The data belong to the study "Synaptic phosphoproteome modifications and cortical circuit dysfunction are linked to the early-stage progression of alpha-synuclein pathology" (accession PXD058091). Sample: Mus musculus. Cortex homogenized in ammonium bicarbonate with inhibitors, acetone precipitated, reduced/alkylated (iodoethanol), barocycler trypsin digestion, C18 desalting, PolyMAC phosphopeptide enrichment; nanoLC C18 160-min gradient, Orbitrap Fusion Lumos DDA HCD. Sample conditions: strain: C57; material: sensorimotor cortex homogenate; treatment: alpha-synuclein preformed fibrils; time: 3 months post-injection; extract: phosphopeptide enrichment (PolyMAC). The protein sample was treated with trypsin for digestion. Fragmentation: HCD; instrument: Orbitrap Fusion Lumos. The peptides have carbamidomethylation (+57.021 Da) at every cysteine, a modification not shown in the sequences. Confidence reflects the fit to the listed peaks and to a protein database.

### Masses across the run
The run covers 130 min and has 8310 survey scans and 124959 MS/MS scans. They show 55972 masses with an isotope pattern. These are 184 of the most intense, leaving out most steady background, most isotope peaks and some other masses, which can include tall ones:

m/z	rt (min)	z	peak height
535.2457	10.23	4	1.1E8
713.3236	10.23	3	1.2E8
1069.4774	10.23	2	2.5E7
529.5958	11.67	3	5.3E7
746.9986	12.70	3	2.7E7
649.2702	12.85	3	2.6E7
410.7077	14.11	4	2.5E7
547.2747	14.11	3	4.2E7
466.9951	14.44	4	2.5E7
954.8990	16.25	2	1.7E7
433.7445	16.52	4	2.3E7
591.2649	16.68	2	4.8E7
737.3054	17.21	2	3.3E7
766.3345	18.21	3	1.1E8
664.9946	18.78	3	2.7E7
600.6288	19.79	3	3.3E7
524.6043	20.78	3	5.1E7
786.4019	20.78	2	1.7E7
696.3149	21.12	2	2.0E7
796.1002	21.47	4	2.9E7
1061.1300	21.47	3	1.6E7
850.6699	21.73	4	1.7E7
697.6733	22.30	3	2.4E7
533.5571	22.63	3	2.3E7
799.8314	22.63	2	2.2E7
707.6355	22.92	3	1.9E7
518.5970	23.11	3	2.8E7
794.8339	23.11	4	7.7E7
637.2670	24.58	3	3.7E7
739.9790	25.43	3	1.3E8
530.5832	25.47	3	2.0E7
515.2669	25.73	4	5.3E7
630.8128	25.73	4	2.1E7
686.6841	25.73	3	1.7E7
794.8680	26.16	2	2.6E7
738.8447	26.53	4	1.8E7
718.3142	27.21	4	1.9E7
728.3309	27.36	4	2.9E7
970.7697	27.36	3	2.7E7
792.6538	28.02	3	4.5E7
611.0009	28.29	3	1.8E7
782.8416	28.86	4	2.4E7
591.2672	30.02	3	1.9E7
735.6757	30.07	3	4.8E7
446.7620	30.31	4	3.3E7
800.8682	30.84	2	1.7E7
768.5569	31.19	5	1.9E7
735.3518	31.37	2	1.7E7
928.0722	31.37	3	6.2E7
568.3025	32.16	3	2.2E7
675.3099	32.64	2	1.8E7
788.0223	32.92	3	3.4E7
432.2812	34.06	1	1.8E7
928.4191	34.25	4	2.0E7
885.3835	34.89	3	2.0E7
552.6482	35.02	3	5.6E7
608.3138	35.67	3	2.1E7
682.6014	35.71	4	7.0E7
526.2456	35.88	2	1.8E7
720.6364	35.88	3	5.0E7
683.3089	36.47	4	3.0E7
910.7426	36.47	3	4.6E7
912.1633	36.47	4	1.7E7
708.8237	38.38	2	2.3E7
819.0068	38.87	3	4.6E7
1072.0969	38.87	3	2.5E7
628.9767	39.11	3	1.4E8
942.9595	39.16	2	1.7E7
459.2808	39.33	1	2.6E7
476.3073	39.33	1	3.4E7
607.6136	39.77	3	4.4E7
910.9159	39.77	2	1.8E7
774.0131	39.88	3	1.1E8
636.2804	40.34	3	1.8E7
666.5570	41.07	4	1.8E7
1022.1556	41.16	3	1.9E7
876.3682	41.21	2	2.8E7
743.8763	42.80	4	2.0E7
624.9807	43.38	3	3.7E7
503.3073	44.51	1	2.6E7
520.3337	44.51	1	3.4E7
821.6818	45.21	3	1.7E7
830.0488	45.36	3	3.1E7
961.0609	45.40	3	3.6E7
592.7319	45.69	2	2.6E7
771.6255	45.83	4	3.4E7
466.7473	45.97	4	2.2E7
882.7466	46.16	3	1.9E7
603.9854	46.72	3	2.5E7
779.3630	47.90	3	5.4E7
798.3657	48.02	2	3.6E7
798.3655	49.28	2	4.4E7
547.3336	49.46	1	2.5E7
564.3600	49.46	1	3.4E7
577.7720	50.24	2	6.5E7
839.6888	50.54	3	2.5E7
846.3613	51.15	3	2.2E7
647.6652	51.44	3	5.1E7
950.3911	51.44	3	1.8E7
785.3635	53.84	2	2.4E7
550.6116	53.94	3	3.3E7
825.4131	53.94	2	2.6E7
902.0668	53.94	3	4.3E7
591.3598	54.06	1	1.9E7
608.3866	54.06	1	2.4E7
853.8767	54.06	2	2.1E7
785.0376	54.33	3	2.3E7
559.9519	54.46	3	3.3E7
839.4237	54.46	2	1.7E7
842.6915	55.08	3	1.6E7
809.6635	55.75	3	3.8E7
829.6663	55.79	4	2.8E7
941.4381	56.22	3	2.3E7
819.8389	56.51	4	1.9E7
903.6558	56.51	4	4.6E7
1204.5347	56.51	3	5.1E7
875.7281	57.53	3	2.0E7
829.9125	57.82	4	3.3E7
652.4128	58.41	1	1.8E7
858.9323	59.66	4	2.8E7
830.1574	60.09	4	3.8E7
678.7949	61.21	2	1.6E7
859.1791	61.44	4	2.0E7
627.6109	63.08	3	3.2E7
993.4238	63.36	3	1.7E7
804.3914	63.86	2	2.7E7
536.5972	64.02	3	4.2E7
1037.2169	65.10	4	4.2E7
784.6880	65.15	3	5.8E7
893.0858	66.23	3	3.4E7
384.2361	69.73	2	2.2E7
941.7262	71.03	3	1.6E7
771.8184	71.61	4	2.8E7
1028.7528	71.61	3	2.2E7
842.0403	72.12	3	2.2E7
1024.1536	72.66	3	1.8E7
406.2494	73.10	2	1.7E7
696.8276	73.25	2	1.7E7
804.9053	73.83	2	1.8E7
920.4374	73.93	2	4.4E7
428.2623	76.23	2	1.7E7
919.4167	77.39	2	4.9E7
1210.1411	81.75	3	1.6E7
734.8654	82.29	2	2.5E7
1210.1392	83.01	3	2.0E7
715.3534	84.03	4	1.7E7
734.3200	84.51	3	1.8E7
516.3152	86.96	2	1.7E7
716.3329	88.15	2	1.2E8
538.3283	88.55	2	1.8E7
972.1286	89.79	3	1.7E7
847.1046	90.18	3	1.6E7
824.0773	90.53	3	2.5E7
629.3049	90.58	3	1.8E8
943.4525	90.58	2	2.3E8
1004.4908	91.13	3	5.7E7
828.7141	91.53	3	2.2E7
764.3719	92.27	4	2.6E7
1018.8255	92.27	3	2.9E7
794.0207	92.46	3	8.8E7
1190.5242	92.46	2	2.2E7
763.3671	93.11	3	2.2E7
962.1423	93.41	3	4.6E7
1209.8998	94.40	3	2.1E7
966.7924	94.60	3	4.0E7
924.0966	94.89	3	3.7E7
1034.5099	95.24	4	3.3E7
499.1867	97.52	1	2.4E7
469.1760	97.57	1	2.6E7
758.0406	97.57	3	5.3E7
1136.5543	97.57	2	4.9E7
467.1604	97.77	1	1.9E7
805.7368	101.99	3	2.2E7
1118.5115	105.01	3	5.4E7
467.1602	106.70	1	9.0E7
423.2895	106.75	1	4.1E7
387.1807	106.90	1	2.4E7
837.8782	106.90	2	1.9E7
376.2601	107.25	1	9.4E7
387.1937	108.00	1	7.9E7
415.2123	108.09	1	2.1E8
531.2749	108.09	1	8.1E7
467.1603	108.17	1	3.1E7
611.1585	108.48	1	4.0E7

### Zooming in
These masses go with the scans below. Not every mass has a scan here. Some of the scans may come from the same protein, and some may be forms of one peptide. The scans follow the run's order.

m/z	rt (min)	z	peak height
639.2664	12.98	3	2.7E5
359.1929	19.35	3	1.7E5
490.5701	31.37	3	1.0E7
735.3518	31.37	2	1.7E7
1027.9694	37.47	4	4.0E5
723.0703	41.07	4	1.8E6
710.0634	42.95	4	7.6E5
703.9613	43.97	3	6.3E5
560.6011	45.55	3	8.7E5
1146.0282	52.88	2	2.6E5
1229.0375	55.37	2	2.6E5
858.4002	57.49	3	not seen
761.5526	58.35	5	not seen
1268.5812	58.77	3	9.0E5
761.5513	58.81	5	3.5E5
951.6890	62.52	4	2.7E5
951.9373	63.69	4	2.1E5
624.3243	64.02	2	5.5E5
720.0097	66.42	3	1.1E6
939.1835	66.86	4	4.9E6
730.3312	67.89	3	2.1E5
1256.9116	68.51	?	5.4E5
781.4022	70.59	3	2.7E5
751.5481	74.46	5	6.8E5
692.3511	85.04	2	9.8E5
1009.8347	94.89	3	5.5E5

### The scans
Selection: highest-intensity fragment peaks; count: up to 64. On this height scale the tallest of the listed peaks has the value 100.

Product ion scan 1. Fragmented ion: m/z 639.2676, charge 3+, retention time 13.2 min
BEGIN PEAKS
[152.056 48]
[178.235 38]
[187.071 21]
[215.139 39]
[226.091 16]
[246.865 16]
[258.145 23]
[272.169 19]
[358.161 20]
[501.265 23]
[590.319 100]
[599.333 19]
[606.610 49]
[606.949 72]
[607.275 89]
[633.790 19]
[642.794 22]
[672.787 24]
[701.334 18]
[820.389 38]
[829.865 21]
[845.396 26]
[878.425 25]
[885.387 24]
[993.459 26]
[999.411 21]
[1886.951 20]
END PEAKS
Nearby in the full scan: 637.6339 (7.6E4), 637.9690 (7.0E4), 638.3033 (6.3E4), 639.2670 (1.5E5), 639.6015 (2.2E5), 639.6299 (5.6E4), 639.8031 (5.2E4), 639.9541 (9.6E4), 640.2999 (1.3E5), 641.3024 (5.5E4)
ID: no peptide assigned

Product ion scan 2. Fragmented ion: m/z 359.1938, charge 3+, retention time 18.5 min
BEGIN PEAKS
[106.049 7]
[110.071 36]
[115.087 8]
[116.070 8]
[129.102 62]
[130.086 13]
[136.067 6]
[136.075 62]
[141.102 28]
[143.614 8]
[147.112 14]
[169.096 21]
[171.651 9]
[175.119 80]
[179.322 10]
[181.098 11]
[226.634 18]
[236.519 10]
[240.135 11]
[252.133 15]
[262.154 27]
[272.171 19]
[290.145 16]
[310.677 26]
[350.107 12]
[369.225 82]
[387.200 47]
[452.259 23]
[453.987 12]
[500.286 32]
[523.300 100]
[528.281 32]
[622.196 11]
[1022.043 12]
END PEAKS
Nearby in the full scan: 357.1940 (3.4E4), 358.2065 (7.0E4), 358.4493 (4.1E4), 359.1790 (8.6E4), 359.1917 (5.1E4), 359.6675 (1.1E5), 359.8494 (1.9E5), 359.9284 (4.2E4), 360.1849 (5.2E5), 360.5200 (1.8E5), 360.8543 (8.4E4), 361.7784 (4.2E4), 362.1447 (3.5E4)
ID: no reliable match

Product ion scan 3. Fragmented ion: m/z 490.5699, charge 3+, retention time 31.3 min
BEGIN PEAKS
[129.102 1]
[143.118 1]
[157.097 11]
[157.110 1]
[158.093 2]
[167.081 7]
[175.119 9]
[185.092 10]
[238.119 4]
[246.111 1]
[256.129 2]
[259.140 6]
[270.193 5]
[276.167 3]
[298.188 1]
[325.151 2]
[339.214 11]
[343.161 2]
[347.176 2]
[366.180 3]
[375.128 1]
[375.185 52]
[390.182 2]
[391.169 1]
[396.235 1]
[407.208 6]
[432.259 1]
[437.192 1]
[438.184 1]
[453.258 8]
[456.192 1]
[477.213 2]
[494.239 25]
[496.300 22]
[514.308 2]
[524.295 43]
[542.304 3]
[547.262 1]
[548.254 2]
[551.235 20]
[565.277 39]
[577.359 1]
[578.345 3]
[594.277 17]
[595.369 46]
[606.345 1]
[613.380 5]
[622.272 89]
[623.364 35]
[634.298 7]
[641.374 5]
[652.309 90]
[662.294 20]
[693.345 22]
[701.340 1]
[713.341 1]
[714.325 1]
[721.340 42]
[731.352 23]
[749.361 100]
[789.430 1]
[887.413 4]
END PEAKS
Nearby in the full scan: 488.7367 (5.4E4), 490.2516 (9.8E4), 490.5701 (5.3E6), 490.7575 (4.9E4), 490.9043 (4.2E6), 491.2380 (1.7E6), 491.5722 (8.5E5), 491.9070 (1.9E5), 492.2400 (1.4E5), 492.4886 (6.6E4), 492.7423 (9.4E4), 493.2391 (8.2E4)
ID: RLS[Phospho]GGAVPSASMTR
P(correct): 0.99
Peak identities:
- int PS-CO, 157.097
- y1-H2O, 157.110
- y1-NH3, 158.093
- int PS-H2O, 167.081
- y1, 175.119
- int PS, 185.092
- int PSA-H2O, 238.119
- int PSA, 256.129
- y2-NH3, 259.140
- b2, 270.193
- y2, 276.167
- b3-H3PO4, 339.214
- int PSAS, 343.161
- y7-H2O^2, 366.180
- y7^2, 375.185
- y3-NH3, 390.182
- b4-H3PO4, 396.235
- y3, 407.208
- b3, 437.192
- b5-H3PO4, 453.258
- y4-NH3, 477.213
- y4, 494.239
- b6-H3PO4, 524.295
- y5-H2O, 547.262
- y5-NH3, 548.254
- b5, 551.235
- y5, 565.277
- a6, 594.277
- b6, 622.272
- b7-H3PO4, 623.364
- y6-H2O, 634.298
- y6, 652.309
- a7, 693.345
- b7, 721.340
- y7-H2O, 731.352
- y7, 749.361
- b9-H2O, 887.413

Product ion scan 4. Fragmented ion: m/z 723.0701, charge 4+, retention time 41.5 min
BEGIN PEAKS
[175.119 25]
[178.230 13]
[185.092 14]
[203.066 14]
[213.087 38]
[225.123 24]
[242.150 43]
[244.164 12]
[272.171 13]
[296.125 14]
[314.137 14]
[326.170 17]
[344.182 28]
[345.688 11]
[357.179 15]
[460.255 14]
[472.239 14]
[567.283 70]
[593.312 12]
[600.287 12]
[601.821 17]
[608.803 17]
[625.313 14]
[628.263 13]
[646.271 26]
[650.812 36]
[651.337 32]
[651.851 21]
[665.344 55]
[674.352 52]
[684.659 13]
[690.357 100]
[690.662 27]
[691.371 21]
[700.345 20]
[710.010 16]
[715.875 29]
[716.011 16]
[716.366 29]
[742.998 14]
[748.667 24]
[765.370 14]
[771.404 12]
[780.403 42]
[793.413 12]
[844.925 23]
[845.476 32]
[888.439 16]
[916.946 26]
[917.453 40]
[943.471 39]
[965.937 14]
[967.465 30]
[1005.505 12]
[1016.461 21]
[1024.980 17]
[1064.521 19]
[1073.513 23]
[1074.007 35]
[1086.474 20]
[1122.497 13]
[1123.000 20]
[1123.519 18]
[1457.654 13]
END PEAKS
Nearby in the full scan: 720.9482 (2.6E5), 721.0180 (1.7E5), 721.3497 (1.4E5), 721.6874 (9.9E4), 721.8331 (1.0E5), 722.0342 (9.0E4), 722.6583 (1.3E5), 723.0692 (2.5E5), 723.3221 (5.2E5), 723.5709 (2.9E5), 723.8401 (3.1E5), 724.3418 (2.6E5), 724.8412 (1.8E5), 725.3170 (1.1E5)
ID: LQDSSDPDTGSEEEVSSRLS[Phospho]PPHSPR
P(correct): 0.70
Other possibilities: LQDSSDPDTGSEEEVSS[Phospho]RLSPPHSPR, probability 0.20; LQDSSDPDTGSEEEVS[Phospho]SRLSPPHSPR, probability 0.10
Peak identities, taking the likeliest candidate:
- y1, 175.119
- int SP, 185.092
- int DS, 203.066
- int DP, 213.087
- b2-NH3, 225.123
- b2, 242.150
- y2, 272.171
- int PDT-H2O, 296.125
- int PDT, 314.137
- y6^2, 345.688
- b3, 357.179
- y5, 593.312
- y11-H3PO4^2, 601.821
- b6-H2O, 628.263
- b6, 646.271
- y11^2, 650.812
- y12^2, 700.345
- y13-H3PO4^2, 715.875
- y20^3, 748.667
- y14-H3PO4^2, 780.403
- y15-H3PO4^2, 844.925
- y16-H3PO4^2, 888.439
- y17-H3PO4^2, 916.946
- y17-H3PO4^2 iso1, 917.453
- y17^2, 965.937
- y18-H3PO4^2, 967.465
- y18^2, 1016.461
- y19-H3PO4^2, 1024.980
- y20-H3PO4^2, 1073.513
- y20-H3PO4^2 iso1, 1074.007
- y20^2, 1122.497
- y20^2 iso1, 1123.000

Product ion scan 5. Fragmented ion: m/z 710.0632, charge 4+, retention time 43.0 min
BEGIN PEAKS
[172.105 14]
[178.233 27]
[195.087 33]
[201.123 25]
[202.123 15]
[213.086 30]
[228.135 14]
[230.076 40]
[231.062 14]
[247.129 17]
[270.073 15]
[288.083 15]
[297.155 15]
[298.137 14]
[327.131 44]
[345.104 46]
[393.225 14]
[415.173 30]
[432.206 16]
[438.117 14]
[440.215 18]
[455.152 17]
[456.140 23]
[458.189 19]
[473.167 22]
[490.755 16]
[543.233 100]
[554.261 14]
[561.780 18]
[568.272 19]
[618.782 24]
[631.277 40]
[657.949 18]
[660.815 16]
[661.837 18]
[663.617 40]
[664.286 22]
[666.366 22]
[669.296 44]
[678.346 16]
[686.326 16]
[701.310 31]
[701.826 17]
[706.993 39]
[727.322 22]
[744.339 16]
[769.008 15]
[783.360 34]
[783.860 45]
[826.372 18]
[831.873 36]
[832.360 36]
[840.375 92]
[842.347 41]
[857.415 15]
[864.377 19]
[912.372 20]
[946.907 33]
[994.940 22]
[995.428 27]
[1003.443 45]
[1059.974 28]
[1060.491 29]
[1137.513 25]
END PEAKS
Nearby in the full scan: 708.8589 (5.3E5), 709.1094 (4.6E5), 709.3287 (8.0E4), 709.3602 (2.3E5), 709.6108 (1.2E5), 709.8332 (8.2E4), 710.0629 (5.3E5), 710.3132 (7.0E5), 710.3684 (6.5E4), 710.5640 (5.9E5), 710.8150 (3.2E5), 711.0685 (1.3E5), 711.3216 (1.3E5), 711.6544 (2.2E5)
ID: HGGYQPSDEHKTDLNPDNLQGGDDLD
P(correct): 0.99
Peak identities:
- b2, 195.087
- int PD, 213.086
- int LN, 228.135
- int DN, 230.076
- int DD, 231.062
- y2, 247.129
- int GDD, 288.083
- int NPD, 327.131
- int GGDD, 345.104
- b4, 415.173
- int DLNP, 440.215
- b5, 543.233
- int PDNLQ, 568.272
- b11^2, 618.782
- b17^3, 631.277
- b12^2, 669.296
- b19^3, 706.993
- b7, 727.322
- b14^2, 783.360
- b14^2 iso1, 783.860
- b15-NH3^2, 831.873
- y8, 832.360
- b15^2, 840.375
- b8, 842.347
- b24^3, 864.377
- b18-NH3^2, 994.940
- b18^2, 1003.443
- b19^2, 1059.974

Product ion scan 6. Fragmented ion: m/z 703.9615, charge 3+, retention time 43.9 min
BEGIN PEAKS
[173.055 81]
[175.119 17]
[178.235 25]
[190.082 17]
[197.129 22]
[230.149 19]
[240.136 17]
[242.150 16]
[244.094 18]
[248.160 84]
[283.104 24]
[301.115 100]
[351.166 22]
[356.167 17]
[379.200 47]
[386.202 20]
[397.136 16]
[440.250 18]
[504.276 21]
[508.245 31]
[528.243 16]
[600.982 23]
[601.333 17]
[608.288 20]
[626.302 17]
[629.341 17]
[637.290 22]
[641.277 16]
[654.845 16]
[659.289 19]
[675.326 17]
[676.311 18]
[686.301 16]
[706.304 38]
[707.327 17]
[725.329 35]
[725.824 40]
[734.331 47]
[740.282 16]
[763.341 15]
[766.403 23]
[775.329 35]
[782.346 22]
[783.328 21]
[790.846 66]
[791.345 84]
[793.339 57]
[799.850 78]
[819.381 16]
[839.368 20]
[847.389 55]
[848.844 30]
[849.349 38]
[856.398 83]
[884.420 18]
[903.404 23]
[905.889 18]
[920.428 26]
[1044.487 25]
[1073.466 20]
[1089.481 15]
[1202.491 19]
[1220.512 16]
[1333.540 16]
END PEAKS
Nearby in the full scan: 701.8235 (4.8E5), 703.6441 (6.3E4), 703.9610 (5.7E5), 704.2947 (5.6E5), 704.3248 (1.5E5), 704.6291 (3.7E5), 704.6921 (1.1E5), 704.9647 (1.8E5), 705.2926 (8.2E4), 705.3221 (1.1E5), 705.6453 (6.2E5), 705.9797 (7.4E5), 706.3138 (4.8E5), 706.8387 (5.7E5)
ID: GDQLMNRQEFSS[Phospho]EEMTK
P(correct): 0.80
Other possibilities: GDQLMNRQEFS[Phospho]SEEMTK, probability 0.15
Peak identities, taking the likeliest candidate:
- b2, 173.055
- y2-H2O, 230.149
- int QL, 242.150
- int DQ, 244.094
- y2, 248.160
- b3-H2O, 283.104
- b3, 301.115
- y3, 379.200
- y4, 508.245
- y5, 637.290
- b6-H2O, 641.277
- b6, 659.289
- y6-H3PO4, 706.304
- y12-H3PO4^2, 734.331
- y12^2, 783.328
- y7-H3PO4, 793.339
- y13-H3PO4^2, 799.850
- y13^2, 848.844
- y13^2 iso1, 849.349
- y14-H3PO4^2, 856.398
- y15-H3PO4^2, 920.428

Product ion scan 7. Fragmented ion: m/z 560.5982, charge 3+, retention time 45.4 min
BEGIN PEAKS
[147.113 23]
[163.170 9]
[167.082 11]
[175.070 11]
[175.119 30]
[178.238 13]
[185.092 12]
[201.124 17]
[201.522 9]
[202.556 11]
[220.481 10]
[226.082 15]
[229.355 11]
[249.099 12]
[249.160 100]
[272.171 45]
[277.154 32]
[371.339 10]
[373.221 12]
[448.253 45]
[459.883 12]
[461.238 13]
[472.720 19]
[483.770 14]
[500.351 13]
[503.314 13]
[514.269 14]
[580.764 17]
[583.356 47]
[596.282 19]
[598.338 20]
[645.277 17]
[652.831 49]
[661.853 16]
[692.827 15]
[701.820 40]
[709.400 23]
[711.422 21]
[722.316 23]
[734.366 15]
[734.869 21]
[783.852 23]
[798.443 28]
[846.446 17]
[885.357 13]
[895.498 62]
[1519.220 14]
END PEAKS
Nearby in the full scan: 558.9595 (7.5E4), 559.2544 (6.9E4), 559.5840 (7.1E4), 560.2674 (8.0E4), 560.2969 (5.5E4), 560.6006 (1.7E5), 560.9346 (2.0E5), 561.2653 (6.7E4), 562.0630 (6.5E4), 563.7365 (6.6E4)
ID: SSS[Phospho]MVAAAPSLVNTHK
P(correct): 0.70
Other possibilities: S[Phospho]SSMVAAAPSLVNTHK, probability 0.15; IYLESEHGS[Phospho]PLTPR selected as M+1, probability 0.05; SS[Phospho]SMVAAAPSLVNTHK, probability 0.05
Peak identities, taking the likeliest candidate:
- y1, 147.113
- b2, 175.070
- y8^2, 448.253
- y9^2, 483.770
- y5, 598.338
- y6, 711.422
- y7, 798.443
- y8, 895.498

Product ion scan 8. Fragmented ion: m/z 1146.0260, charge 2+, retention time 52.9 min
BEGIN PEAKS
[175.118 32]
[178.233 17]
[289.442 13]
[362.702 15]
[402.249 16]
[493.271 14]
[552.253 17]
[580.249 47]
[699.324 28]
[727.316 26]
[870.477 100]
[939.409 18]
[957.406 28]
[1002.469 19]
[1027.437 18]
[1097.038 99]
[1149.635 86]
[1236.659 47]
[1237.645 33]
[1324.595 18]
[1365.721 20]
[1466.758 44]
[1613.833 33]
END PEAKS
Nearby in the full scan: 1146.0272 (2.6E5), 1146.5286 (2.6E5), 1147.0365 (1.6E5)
ID: GAQADHFTESPLS[Phospho]PGSQVQVR
P(correct): 0.90
Peak identities:
- y1, 175.118
- y3, 402.249
- a6, 552.253
- b6, 580.249
- a7, 699.324
- b7, 727.316
- y8, 870.477
- b9-H2O, 939.409
- b9, 957.406
- parent-H3PO4^2, 1097.038
- y11-H3PO4, 1149.635
- y12-H3PO4, 1236.659
- y13-H3PO4, 1365.721
- y14-H3PO4, 1466.758
- y15-H3PO4, 1613.833

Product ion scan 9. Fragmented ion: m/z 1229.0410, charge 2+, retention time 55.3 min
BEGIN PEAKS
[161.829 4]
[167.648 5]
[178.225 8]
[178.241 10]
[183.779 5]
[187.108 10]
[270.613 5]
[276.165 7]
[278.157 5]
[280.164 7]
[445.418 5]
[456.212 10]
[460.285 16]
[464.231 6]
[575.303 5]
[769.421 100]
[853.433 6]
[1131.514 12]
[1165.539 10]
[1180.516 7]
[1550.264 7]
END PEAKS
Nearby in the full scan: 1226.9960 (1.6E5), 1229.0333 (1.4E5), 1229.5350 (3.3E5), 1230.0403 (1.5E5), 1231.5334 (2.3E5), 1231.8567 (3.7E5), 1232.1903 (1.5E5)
ID: DVATS[Phospho]PISPTENNTT[Phospho]PPDALTR
P(correct): 0.15
Other possibilities: DVATSPIS[Phospho]PTENNTT[Phospho]PPDALTR, probability 0.15; DVATS[Phospho]PIS[Phospho]PTENNTTPPDALTR, probability 0.10
Peak identities, taking the likeliest candidate:
- a2, 187.108
- y2, 276.165
- b5-H3PO4, 456.212
- y4, 460.285
- y7, 769.421
- y10, 1165.539

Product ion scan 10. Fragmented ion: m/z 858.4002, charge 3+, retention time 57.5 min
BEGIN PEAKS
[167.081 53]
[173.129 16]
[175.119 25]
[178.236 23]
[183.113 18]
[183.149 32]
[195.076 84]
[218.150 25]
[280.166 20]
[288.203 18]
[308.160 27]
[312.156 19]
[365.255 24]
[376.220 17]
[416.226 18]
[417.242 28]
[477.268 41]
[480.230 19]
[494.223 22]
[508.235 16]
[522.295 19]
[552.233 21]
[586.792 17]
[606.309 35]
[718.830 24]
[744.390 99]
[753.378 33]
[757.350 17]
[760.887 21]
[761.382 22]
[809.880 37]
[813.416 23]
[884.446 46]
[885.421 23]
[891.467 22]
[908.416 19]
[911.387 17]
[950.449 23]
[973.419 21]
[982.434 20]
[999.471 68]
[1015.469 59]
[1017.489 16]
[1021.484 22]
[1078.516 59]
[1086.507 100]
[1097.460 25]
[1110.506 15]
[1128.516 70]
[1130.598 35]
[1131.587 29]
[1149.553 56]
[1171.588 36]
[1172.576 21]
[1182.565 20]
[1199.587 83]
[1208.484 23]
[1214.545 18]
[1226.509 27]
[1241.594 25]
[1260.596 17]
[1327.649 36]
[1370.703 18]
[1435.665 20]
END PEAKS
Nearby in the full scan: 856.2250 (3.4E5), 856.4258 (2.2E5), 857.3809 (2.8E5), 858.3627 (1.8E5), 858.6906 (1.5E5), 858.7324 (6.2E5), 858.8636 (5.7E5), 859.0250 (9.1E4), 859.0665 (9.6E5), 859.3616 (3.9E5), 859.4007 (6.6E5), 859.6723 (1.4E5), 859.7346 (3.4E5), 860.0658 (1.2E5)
ID: ASPQHS[Phospho]PHYLASSPAAFNTLPSGR
P(correct): 0.55
Other possibilities: AS[Phospho]PQHSPHYLASSPAAFNTLPSGR, probability 0.30
Peak identities, taking the likeliest candidate:
- y1, 175.119
- y4, 416.226
- b9-H3PO4^2, 494.223
- y7, 744.390
- b15-H3PO4^2, 757.350
- y8, 891.467
- y20-H2O^2, 1086.507
- y11, 1130.598

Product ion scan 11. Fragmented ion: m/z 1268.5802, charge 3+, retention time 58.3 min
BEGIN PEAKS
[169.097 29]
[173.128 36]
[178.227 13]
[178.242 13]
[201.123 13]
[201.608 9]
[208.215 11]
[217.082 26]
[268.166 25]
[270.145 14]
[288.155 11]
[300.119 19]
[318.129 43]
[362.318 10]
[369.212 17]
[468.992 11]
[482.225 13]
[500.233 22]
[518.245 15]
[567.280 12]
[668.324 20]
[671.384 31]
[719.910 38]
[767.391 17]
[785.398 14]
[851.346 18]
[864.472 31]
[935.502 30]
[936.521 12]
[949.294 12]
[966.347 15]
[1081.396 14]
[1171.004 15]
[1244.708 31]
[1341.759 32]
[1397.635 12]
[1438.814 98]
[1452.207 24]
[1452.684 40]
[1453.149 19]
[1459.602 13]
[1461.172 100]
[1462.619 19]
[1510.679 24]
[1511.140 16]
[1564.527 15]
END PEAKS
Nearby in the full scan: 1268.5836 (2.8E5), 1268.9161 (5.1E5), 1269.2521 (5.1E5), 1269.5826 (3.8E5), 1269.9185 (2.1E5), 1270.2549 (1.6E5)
ID: TVSETPAVPPVS[Phospho]EDEDDDDDATPPPVIAPRPEHTK
P(correct): 0.60
Other possibilities: TVSETPAVPPVSEDEDDDDDAT[Phospho]PPPVIAPRPEHTK, probability 0.30
Peak identities, taking the likeliest candidate:
- int PA, 169.097
- a2, 173.128
- b2, 201.123
- int SE, 217.082
- int PAV, 268.166
- b3-H2O, 270.145
- b3, 288.155
- int SET-H2O, 300.119
- int SET, 318.129
- int TPAV, 369.212
- b5-H2O, 500.233
- b5, 518.245
- b7-H2O, 668.324
- y12^2, 671.384
- y13^2, 719.910
- b8-H2O, 767.391
- b8, 785.398
- y7, 864.472
- y8, 935.502
- y11, 1244.708
- y12, 1341.759
- y13, 1438.814
- y27-H3PO4^2, 1461.172

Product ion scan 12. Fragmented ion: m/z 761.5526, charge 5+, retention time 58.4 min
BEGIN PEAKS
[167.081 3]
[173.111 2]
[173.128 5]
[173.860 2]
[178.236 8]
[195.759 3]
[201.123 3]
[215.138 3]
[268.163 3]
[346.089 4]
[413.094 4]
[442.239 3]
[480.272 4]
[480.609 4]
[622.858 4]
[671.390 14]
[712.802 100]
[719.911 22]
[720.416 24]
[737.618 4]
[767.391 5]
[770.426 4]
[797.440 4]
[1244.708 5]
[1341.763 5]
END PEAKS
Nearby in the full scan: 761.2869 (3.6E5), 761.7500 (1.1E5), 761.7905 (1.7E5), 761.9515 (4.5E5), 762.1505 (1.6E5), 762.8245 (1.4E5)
ID: TVSET[Phospho]PAVPPVSEDEDDDDDATPPPVIAPRPEHTK
P(correct): 0.35
Other possibilities: TVS[Phospho]ETPAVPPVSEDEDDDDDATPPPVIAPRPEHTK, probability 0.15; TVSETPAVPPVS[Phospho]EDEDDDDDATPPPVIAPRPEHTK, probability 0.05
Peak identities, taking the likeliest candidate:
- a2, 173.128
- b2, 201.123
- int PAV, 268.163
- int DDD, 346.089
- y13^3, 480.272
- y13^3 iso1, 480.609
- y11^2, 622.858
- y12^2, 671.390
- y13^2, 719.911
- y13^2 iso1, 720.416
- b8-H3PO4, 767.391
- y15-NH3^2, 797.440
- y11, 1244.708
- y12, 1341.763

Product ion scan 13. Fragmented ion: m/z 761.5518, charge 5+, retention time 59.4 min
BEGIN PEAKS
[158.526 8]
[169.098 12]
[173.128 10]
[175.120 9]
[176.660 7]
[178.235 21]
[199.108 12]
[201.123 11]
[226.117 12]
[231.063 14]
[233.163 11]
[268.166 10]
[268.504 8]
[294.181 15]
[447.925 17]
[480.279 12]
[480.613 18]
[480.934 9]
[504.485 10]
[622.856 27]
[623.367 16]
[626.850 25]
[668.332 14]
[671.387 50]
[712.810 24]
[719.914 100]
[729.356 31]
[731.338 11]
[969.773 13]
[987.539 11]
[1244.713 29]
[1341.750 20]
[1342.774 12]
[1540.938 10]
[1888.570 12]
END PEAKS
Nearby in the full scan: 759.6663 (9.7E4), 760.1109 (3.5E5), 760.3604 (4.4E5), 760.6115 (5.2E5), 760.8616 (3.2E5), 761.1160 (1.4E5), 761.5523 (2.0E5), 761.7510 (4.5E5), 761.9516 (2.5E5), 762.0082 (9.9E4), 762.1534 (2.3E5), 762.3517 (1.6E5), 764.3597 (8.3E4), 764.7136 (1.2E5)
ID: TVSET[Phospho]PAVPPVSEDEDDDDDATPPPVIAPRPEHTK
P(correct): 0.30
Other possibilities: TVS[Phospho]ETPAVPPVSEDEDDDDDATPPPVIAPRPEHTK, probability 0.15; TVSETPAVPPVS[Phospho]EDEDDDDDATPPPVIAPRPEHTK, probability 0.05
Peak identities, taking the likeliest candidate:
- int PA, 169.098
- a2, 173.128
- int TP, 199.108
- b2, 201.123
- int DD, 231.063
- int PAV, 268.166
- int VPP, 294.181
- y12^3, 447.925
- y13^3, 480.279
- y13^3 iso1, 480.613
- y11^2, 622.856
- b7-H3PO4, 668.332
- y12^2, 671.387
- y13^2, 719.914
- y20^3, 729.356
- y11, 1244.713
- y12, 1341.750

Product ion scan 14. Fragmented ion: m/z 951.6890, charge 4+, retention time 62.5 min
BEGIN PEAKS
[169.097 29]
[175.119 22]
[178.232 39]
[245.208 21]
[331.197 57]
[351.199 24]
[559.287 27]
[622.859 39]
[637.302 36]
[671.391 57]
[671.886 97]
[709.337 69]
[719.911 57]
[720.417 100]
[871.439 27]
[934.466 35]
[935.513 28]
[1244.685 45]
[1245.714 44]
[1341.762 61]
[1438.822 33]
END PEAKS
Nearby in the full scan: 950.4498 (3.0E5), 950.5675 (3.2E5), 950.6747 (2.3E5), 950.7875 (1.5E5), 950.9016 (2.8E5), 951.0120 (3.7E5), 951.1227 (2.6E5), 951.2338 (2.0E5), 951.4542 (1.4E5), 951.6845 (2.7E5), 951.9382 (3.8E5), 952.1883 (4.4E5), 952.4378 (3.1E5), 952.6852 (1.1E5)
ID: TVSET[Phospho]PAVPPVSEDEDDDDDATPPPVIAPRPEHTK
P(correct): 0.30
Other possibilities: TVS[Phospho]ETPAVPPVSEDEDDDDDATPPPVIAPRPEHTK, probability 0.15; T[Phospho]VSETPAVPPVSEDEDDDDDATPPPVIAPRPEHTK, probability 0.05; TVSETPAVPPVS[Phospho]EDEDDDDDATPPPVIAPRPEHTK, probability 0.05
Peak identities, taking the likeliest candidate:
- y11^2, 622.859
- y12^2, 671.391
- y13^2, 719.911
- y8, 935.513
- y12, 1341.762
- y13, 1438.822

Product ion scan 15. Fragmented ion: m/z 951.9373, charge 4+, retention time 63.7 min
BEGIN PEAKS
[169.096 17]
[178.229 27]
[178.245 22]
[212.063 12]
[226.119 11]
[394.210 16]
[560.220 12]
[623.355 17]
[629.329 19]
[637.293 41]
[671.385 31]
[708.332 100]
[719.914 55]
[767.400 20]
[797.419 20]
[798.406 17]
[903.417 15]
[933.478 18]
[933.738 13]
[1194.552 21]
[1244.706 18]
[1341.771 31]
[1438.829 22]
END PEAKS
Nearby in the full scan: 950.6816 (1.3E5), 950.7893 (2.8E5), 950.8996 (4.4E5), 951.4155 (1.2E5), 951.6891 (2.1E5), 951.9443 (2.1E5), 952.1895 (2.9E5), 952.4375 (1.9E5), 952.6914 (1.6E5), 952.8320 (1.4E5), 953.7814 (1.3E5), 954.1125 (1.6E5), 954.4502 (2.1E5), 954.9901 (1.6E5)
ID: TVSET[Phospho]PAVPPVSEDEDDDDDATPPPVIAPRPEHTK selected as M+1
P(correct): 0.30
Other possibilities: TVS[Phospho]ETPAVPPVSEDEDDDDDATPPPVIAPRPEHTK selected as M+1, probability 0.15; T[Phospho]VSETPAVPPVSEDEDDDDDATPPPVIAPRPEHTK selected as M+1, probability 0.10
Peak identities, taking the likeliest candidate:
- y12^2, 671.385
- y13^2, 719.914
- b8-H3PO4, 767.400
- y11, 1244.706
- y12, 1341.771
- y13, 1438.829

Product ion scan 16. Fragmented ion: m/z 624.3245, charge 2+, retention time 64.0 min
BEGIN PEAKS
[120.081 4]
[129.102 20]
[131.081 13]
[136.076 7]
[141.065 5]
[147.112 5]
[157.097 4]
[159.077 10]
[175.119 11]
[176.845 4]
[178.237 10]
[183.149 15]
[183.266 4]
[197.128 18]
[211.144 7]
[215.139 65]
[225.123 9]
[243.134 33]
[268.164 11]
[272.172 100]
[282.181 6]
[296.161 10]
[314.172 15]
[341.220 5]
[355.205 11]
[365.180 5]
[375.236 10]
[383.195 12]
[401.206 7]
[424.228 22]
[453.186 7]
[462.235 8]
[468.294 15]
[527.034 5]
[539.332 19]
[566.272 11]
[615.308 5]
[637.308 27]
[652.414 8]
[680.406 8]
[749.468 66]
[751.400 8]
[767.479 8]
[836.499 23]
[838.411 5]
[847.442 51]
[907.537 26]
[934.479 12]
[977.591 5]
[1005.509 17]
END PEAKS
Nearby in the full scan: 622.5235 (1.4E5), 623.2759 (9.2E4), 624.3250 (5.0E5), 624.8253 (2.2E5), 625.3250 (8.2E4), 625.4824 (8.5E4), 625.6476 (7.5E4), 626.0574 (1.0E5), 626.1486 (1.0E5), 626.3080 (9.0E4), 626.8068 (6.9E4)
ID: ELASPLALT[Phospho]PR
P(correct): 0.99
Peak identities:
- int AS-CO, 131.081
- int AS-H2O, 141.065
- int AS, 159.077
- y1, 175.119
- int PL-CO, 183.149
- int PL, 211.144
- a2, 215.139
- b2-H2O, 225.123
- b2, 243.134
- y2, 272.172
- int PLA, 282.181
- b3-H2O, 296.161
- b3, 314.172
- y3-H3PO4, 355.205
- y7-H3PO4^2, 375.236
- b4-H2O, 383.195
- b4, 401.206
- y7^2, 424.228
- y3, 453.186
- y4-H3PO4, 468.294
- y5-H3PO4, 539.332
- y4, 566.272
- y5, 637.308
- y6-H3PO4, 652.414
- y7-H3PO4, 749.468
- y8-H3PO4, 836.499
- y7, 847.442
- y9-H3PO4, 907.537
- y8, 934.479
- y9, 1005.509

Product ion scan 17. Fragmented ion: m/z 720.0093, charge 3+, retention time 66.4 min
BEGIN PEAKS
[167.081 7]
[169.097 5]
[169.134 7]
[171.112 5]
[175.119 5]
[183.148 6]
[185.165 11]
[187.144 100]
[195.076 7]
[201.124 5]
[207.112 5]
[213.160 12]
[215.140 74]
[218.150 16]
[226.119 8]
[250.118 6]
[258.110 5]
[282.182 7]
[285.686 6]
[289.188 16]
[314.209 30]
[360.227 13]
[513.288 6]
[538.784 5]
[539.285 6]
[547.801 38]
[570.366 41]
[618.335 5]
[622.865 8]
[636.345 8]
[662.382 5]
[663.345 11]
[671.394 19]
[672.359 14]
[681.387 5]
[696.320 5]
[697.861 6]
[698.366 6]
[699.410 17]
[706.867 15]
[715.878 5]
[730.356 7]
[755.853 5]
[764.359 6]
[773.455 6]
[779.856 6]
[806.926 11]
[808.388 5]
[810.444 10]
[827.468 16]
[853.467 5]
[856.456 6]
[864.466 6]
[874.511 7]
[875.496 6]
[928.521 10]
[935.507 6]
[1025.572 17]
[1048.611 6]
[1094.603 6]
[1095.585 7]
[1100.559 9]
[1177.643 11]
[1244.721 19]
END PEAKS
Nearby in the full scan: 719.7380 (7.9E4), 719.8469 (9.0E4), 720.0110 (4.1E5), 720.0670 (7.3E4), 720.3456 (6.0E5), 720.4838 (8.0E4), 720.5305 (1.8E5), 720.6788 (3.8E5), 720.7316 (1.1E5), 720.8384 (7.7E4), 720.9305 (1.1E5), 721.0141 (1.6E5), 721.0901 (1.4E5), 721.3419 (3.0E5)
ID: TLVLSSS[Phospho]PTS[Phospho]PTQEPLAAAK
P(correct): 0.75
Other possibilities: TLVLSS[Phospho]SPTS[Phospho]PTQEPLAAAK, probability 0.05; TLVLS[Phospho]SSPTS[Phospho]PTQEPLAAAK, probability 0.05
Peak identities, taking the likeliest candidate:
- int LV-CO, 185.165
- a2, 187.144
- y2-NH3, 201.124
- int LV, 213.160
- b2, 215.140
- y2, 218.150
- int QE, 258.110
- int PLA, 282.182
- y6^2, 285.686
- y3, 289.188
- b3, 314.209
- y4, 360.227
- y10^2, 513.288
- y11-H3PO4^2, 547.801
- y6, 570.366
- y7-H2O, 681.387
- y7, 699.410
- y14-H3PO4^2, 730.356
- y8-NH3, 810.444
- y8, 827.468
- y9, 928.521
- y10, 1025.572
- y11-H3PO4, 1094.603

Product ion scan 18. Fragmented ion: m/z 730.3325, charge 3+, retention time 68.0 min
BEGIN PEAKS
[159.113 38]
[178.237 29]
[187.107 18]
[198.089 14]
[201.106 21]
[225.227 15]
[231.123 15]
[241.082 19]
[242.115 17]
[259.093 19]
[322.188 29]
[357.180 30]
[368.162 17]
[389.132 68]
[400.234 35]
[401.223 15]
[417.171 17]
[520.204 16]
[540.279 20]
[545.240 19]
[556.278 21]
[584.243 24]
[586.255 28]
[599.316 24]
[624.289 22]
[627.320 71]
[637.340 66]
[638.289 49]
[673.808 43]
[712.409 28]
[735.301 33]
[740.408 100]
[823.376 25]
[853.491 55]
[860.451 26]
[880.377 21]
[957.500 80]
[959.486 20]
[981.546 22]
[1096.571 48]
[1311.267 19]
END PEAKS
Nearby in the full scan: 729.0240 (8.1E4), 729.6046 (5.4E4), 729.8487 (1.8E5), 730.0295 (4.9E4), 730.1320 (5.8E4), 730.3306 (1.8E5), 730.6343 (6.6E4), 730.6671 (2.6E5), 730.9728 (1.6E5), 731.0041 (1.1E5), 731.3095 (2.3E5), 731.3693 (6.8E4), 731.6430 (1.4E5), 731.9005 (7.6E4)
ID: RAEAQALLQDYVSTQS[Phospho]AEE
P(correct): 0.30
Other possibilities: RAEAQALLQDYVS[Phospho]TQSAEE, probability 0.30; RAEAQALLQDY[Phospho]VSTQSAEE, probability 0.15; RAEAQALLQDYVST[Phospho]QSAEE, probability 0.15
Peak identities, taking the likeliest candidate:
- y2-H2O, 259.093
- b10-NH3^2, 540.279
- b5, 556.278
- b6, 627.320
- a7, 712.409
- b7, 740.408
- b8, 853.491
- b9, 981.546
- b10, 1096.571

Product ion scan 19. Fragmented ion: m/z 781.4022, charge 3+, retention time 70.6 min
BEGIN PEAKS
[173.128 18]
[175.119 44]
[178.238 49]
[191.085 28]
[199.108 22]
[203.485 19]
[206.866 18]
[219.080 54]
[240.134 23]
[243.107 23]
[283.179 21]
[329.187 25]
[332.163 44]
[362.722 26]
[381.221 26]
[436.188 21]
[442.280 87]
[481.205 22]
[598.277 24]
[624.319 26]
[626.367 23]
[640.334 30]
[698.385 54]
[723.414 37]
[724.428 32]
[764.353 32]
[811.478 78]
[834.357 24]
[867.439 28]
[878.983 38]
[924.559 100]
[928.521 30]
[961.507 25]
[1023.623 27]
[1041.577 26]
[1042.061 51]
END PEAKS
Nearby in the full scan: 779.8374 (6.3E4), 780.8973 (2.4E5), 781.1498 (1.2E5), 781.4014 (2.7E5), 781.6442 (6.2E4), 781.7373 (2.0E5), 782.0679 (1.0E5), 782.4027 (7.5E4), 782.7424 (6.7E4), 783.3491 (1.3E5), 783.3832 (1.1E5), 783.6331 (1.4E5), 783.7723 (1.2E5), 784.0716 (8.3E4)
ID: VASIQS[Phospho]EPGQQNVLLQQPLGR
P(correct): 0.50
Other possibilities: VAS[Phospho]IQSEPGQQNVLLQQPLGR, probability 0.40
Peak identities, taking the likeliest candidate:
- y1, 175.119
- b3-H2O, 240.134
- y4, 442.280
- y6, 698.385
- y7, 811.478
- y8, 924.559
- y9, 1023.623

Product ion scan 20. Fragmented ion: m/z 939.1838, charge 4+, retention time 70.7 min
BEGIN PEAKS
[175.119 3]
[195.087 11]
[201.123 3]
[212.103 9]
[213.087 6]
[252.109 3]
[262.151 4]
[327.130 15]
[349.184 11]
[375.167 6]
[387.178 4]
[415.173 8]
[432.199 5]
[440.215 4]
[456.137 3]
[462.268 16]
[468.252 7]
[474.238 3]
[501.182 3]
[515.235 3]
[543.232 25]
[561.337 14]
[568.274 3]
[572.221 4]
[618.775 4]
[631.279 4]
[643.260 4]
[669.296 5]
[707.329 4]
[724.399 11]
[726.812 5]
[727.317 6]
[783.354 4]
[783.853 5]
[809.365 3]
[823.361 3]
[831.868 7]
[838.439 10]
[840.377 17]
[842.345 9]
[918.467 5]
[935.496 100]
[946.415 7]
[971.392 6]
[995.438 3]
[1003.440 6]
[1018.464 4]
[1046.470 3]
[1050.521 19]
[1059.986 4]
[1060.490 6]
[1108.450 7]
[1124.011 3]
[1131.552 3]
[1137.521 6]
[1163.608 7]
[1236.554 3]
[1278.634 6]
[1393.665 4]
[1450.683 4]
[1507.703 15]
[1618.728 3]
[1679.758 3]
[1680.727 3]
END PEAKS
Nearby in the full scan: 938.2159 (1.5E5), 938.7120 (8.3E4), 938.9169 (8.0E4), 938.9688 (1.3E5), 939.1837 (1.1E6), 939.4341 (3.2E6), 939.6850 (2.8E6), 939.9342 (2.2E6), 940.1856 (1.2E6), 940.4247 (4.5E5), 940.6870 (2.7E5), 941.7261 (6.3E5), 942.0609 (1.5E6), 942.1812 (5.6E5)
Against scan 5, this peptide measures about 916.48 Da heavier. Recurring here: that scan's b8, b11^2, b12^2, b14^2, b15^2, b17^3, b18^2 and b19^2. Shifted by that mass: that scan's y2 to 1163.608 (y10 here).
ID: HGGYQPSDEHKTDLNPDNLQGGDDLDPNYVLSSR
P(correct): 0.99
Peak identities:
- y1, 175.119
- b2, 195.087
- int LS, 201.123
- int NP, 212.103
- int PD, 213.087
- b3, 252.109
- y2, 262.151
- int NPD, 327.130
- y3, 349.184
- int PNY, 375.167
- a4, 387.178
- b4, 415.173
- int DLNP, 440.215
- y4, 462.268
- y8^2, 468.252
- int PNYV, 474.238
- a5, 515.235
- b5, 543.232
- y5, 561.337
- int PDNLQ, 568.274
- b11^2, 618.775
- b17^3, 631.279
- b12^2, 669.296
- y6, 724.399
- b13^2, 726.812
- b7, 727.317
- b14^2, 783.354
- b14^2 iso1, 783.853
- b15-NH3^2, 831.868
- y7, 838.439
- b15^2, 840.377
- b8, 842.345
- y8-NH3, 918.467
- y8, 935.496
- b17^2, 946.415
- b9, 971.392
- b18^2, 1003.440
- y9, 1050.521
- b19^2, 1059.986
- b19^2 iso1, 1060.490
- b10, 1108.450
- b20^2, 1124.011
- y10, 1163.608
- y11, 1278.634
- y12, 1393.665
- y13, 1450.683
- y14, 1507.703
- y15-NH3, 1618.728
- b15, 1679.758

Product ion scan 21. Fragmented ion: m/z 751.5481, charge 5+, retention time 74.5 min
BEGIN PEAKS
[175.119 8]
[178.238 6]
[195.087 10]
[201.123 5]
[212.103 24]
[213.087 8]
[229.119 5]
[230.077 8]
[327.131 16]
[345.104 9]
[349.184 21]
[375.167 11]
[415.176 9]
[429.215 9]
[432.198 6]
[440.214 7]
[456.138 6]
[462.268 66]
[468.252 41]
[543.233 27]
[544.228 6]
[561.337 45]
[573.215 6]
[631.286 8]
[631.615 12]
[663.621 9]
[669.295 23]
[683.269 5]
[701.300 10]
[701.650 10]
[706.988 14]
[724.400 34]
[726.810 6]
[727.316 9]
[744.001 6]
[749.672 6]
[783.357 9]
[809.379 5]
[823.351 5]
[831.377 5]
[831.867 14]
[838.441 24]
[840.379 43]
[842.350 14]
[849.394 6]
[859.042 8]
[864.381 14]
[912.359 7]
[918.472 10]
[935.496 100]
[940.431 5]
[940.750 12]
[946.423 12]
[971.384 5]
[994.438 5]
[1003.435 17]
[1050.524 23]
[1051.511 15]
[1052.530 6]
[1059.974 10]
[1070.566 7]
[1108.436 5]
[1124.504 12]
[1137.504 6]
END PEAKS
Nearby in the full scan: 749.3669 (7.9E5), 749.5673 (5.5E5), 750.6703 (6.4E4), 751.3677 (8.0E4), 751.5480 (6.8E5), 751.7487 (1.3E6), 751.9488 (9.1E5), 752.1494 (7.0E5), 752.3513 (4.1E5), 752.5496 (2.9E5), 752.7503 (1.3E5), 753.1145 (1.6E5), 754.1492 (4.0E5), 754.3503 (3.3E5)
Same neutral mass as scan 20, at another charge, but 4 min later. The peaks in common include that scan's y3, y4, y5, y6, y7, y8, y8^2 and y9.
ID: HGGYQPSDEHKTDLNPDNLQGGDDLDPNYVLSSR
P(correct): 0.99
Peak identities:
- y1, 175.119
- b2, 195.087
- int LS, 201.123
- int NP, 212.103
- int PD, 213.087
- int DL, 229.119
- int DN, 230.077
- int NPD, 327.131
- int GGDD, 345.104
- y3, 349.184
- int PNY, 375.167
- b4, 415.176
- int DLNP, 440.214
- y4, 462.268
- y8^2, 468.252
- b5, 543.233
- y5, 561.337
- b17^3, 631.286
- b17^3 iso1, 631.615
- b12^2, 669.295
- b19^3, 706.988
- y6, 724.400
- b13^2, 726.810
- b7, 727.316
- b20^3, 749.672
- b14^2, 783.357
- y15-H2O^2, 809.379
- b15-H2O^2, 831.377
- b15-NH3^2, 831.867
- y7, 838.441
- b15^2, 840.379
- b8, 842.350
- b24^3, 864.381
- y8-NH3, 918.472
- y8, 935.496
- b17^2, 946.423
- b9, 971.384
- b18-H2O^2, 994.438
- b18^2, 1003.435
- y9, 1050.524
- b19^2, 1059.974
- b10, 1108.436

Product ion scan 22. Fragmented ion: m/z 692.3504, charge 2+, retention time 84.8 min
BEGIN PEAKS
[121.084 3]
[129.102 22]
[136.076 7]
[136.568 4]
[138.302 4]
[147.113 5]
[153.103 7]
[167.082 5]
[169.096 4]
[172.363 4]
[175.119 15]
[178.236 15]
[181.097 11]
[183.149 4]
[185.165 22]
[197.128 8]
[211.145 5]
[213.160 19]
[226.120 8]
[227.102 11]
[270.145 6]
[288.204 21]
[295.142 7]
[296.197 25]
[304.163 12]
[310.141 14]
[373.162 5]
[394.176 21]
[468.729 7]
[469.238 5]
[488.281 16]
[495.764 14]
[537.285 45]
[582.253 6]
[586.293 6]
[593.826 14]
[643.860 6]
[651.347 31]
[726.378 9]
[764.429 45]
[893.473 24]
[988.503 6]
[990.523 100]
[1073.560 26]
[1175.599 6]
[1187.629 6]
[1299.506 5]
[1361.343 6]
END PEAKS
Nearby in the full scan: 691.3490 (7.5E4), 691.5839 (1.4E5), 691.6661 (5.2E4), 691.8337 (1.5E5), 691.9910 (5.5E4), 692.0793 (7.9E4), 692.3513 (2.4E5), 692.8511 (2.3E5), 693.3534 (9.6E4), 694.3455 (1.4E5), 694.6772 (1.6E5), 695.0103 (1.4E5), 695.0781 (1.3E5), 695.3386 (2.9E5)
ID: VLT[Phospho]PELYAELR
P(correct): 0.99
Peak identities:
- imm. Y, 136.076
- y1, 175.119
- a2, 185.165
- b2, 213.160
- int PE, 227.102
- y2, 288.204
- b3-H3PO4, 296.197
- b3, 394.176
- y4, 488.281
- y8^2, 495.764
- y9-H3PO4^2, 537.285
- y10-H3PO4^2, 593.826
- y5, 651.347
- y6, 764.429
- y7, 893.473
- y8, 990.523
- y9-H3PO4, 1073.560

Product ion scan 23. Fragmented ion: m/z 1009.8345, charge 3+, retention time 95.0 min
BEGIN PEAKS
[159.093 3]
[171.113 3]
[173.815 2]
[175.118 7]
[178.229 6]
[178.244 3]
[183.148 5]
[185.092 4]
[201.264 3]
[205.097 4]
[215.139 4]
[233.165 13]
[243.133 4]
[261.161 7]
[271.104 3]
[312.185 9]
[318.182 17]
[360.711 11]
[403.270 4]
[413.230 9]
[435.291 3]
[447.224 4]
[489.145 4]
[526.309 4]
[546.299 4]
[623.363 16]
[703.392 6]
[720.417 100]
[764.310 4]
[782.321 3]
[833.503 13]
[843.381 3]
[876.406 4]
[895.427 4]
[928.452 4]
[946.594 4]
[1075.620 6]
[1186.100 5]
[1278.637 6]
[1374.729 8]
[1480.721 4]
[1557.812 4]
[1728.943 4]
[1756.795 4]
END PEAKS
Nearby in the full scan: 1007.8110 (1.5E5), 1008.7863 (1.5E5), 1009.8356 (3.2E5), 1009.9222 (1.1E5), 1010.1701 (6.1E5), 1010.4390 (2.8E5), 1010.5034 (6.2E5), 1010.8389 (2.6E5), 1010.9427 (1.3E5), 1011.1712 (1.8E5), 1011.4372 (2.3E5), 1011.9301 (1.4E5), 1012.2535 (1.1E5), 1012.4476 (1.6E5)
ID: LFGLEGPGSASSVGGGLS[Phospho]PSDELLPPLTHR
P(correct): 0.65
Other possibilities: LFGLEGPGSASS[Phospho]VGGGLSPSDELLPPLTHR, probability 0.10; LFGLEGPGS[Phospho]ASSVGGGLSPSDELLPPLTHR, probability 0.05; LFGLEGPGSAS[Phospho]SVGGGLSPSDELLPPLTHR, probability 0.05
Peak identities, taking the likeliest candidate:
- int GL, 171.113
- y1, 175.118
- int PS, 185.092
- int FG, 205.097
- int LT, 215.139
- a2, 233.165
- int LE, 243.133
- b2, 261.161
- y5^2, 312.185
- b3, 318.182
- y6^2, 360.711
- y3, 413.230
- int FGLE, 447.224
- y4, 526.309
- y5, 623.363
- y6-NH3, 703.392
- y6, 720.417
- y7, 833.503
- y16-NH3^2, 876.406
- y8, 946.594
- y9, 1075.620
- y12, 1374.729

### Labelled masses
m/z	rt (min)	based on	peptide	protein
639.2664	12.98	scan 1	unassigned	-
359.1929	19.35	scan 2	unassigned	-
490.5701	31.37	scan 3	RLS[Phospho]GGAVPSASMTR	Ndrg4
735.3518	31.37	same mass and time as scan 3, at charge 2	RLS[Phospho]GGAVPSASMTR	Ndrg4
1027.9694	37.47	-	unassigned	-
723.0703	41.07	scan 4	LQDSSDPDTGSEEEVSSRLS[Phospho]PPHSPR (site uncertain)	Arhgef2
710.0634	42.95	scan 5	HGGYQPSDEHKTDLNPDNLQGGDDLD	Ckb
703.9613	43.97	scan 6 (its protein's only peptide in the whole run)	GDQLMNRQEFSS[Phospho]EEMTK (site uncertain)	Vcam1 (rests on one peptide)
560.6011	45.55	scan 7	SSS[Phospho]MVAAAPSLVNTHK (site uncertain)	Unc80
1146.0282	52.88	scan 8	GAQADHFTESPLS[Phospho]PGSQVQVR	Aarsd1
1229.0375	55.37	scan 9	DVATS[Phospho]PISPTENNTT[Phospho]PPDALTR (only a guess)	Pak1, if the peptide is right
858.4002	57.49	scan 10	ASPQHS[Phospho]PHYLASSPAAFNTLPSGR (site uncertain)	Nup210
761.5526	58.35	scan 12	TVSET[Phospho]PAVPPVSEDEDDDDDATPPPVIAPRPEHTK (only a guess)	Pak1, if the peptide is right
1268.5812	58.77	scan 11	TVSETPAVPPVS[Phospho]EDEDDDDDATPPPVIAPRPEHTK (site uncertain)	Pak1
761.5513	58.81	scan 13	TVSET[Phospho]PAVPPVSEDEDDDDDATPPPVIAPRPEHTK (only a guess)	Pak1, if the peptide is right
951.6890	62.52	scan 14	TVSET[Phospho]PAVPPVSEDEDDDDDATPPPVIAPRPEHTK (only a guess)	Pak1, if the peptide is right
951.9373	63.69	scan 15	TVSET[Phospho]PAVPPVSEDEDDDDDATPPPVIAPRPEHTK selected as M+1 (only a guess)	Pak1, if the peptide is right
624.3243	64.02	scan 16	ELASPLALT[Phospho]PR	Nup210
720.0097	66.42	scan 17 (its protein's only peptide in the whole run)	TLVLSSS[Phospho]PTS[Phospho]PTQEPLAAAK (site uncertain)	Rab3ip (rests on one peptide)
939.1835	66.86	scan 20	HGGYQPSDEHKTDLNPDNLQGGDDLDPNYVLSSR	Ckb
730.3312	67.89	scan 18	RAEAQALLQDYVSTQS[Phospho]AEE (site uncertain)	Aarsd1
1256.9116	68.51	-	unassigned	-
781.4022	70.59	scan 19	VASIQS[Phospho]EPGQQNVLLQQPLGR (site uncertain)	Unc80
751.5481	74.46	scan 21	HGGYQPSDEHKTDLNPDNLQGGDDLDPNYVLSSR	Ckb
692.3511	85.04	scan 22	VLT[Phospho]PELYAELR	Ckb
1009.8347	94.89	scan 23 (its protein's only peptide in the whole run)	LFGLEGPGSASSVGGGLS[Phospho]PSDELLPPLTHR (site uncertain)	Tmem151b (rests on one peptide)

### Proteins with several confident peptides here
- Scans 5, 20, 21 and 22: 3 peptides of Creatine kinase B-type (Ckb, Q04447). These scans cover residues 33-43 and 97-130 of its 381 residues.
- Scans 7 and 19: 2 peptides of Protein unc-80 homolog (Unc80, Q8BLN6). These scans cover residues 384-399 and 3108-3128 of its 3326 residues.
- Scans 8 and 18: 2 peptides of Alanyl-tRNA editing protein Aarsd1 (Aarsd1, Q3THG9). These scans cover residues 76-96 and 394-412 of its 412 residues.
- Scans 10 and 16: 2 peptides of Nuclear pore membrane glycoprotein 210 (Nup210, Q9QY81). These scans cover residues 1836-1870 of its 1886 residues.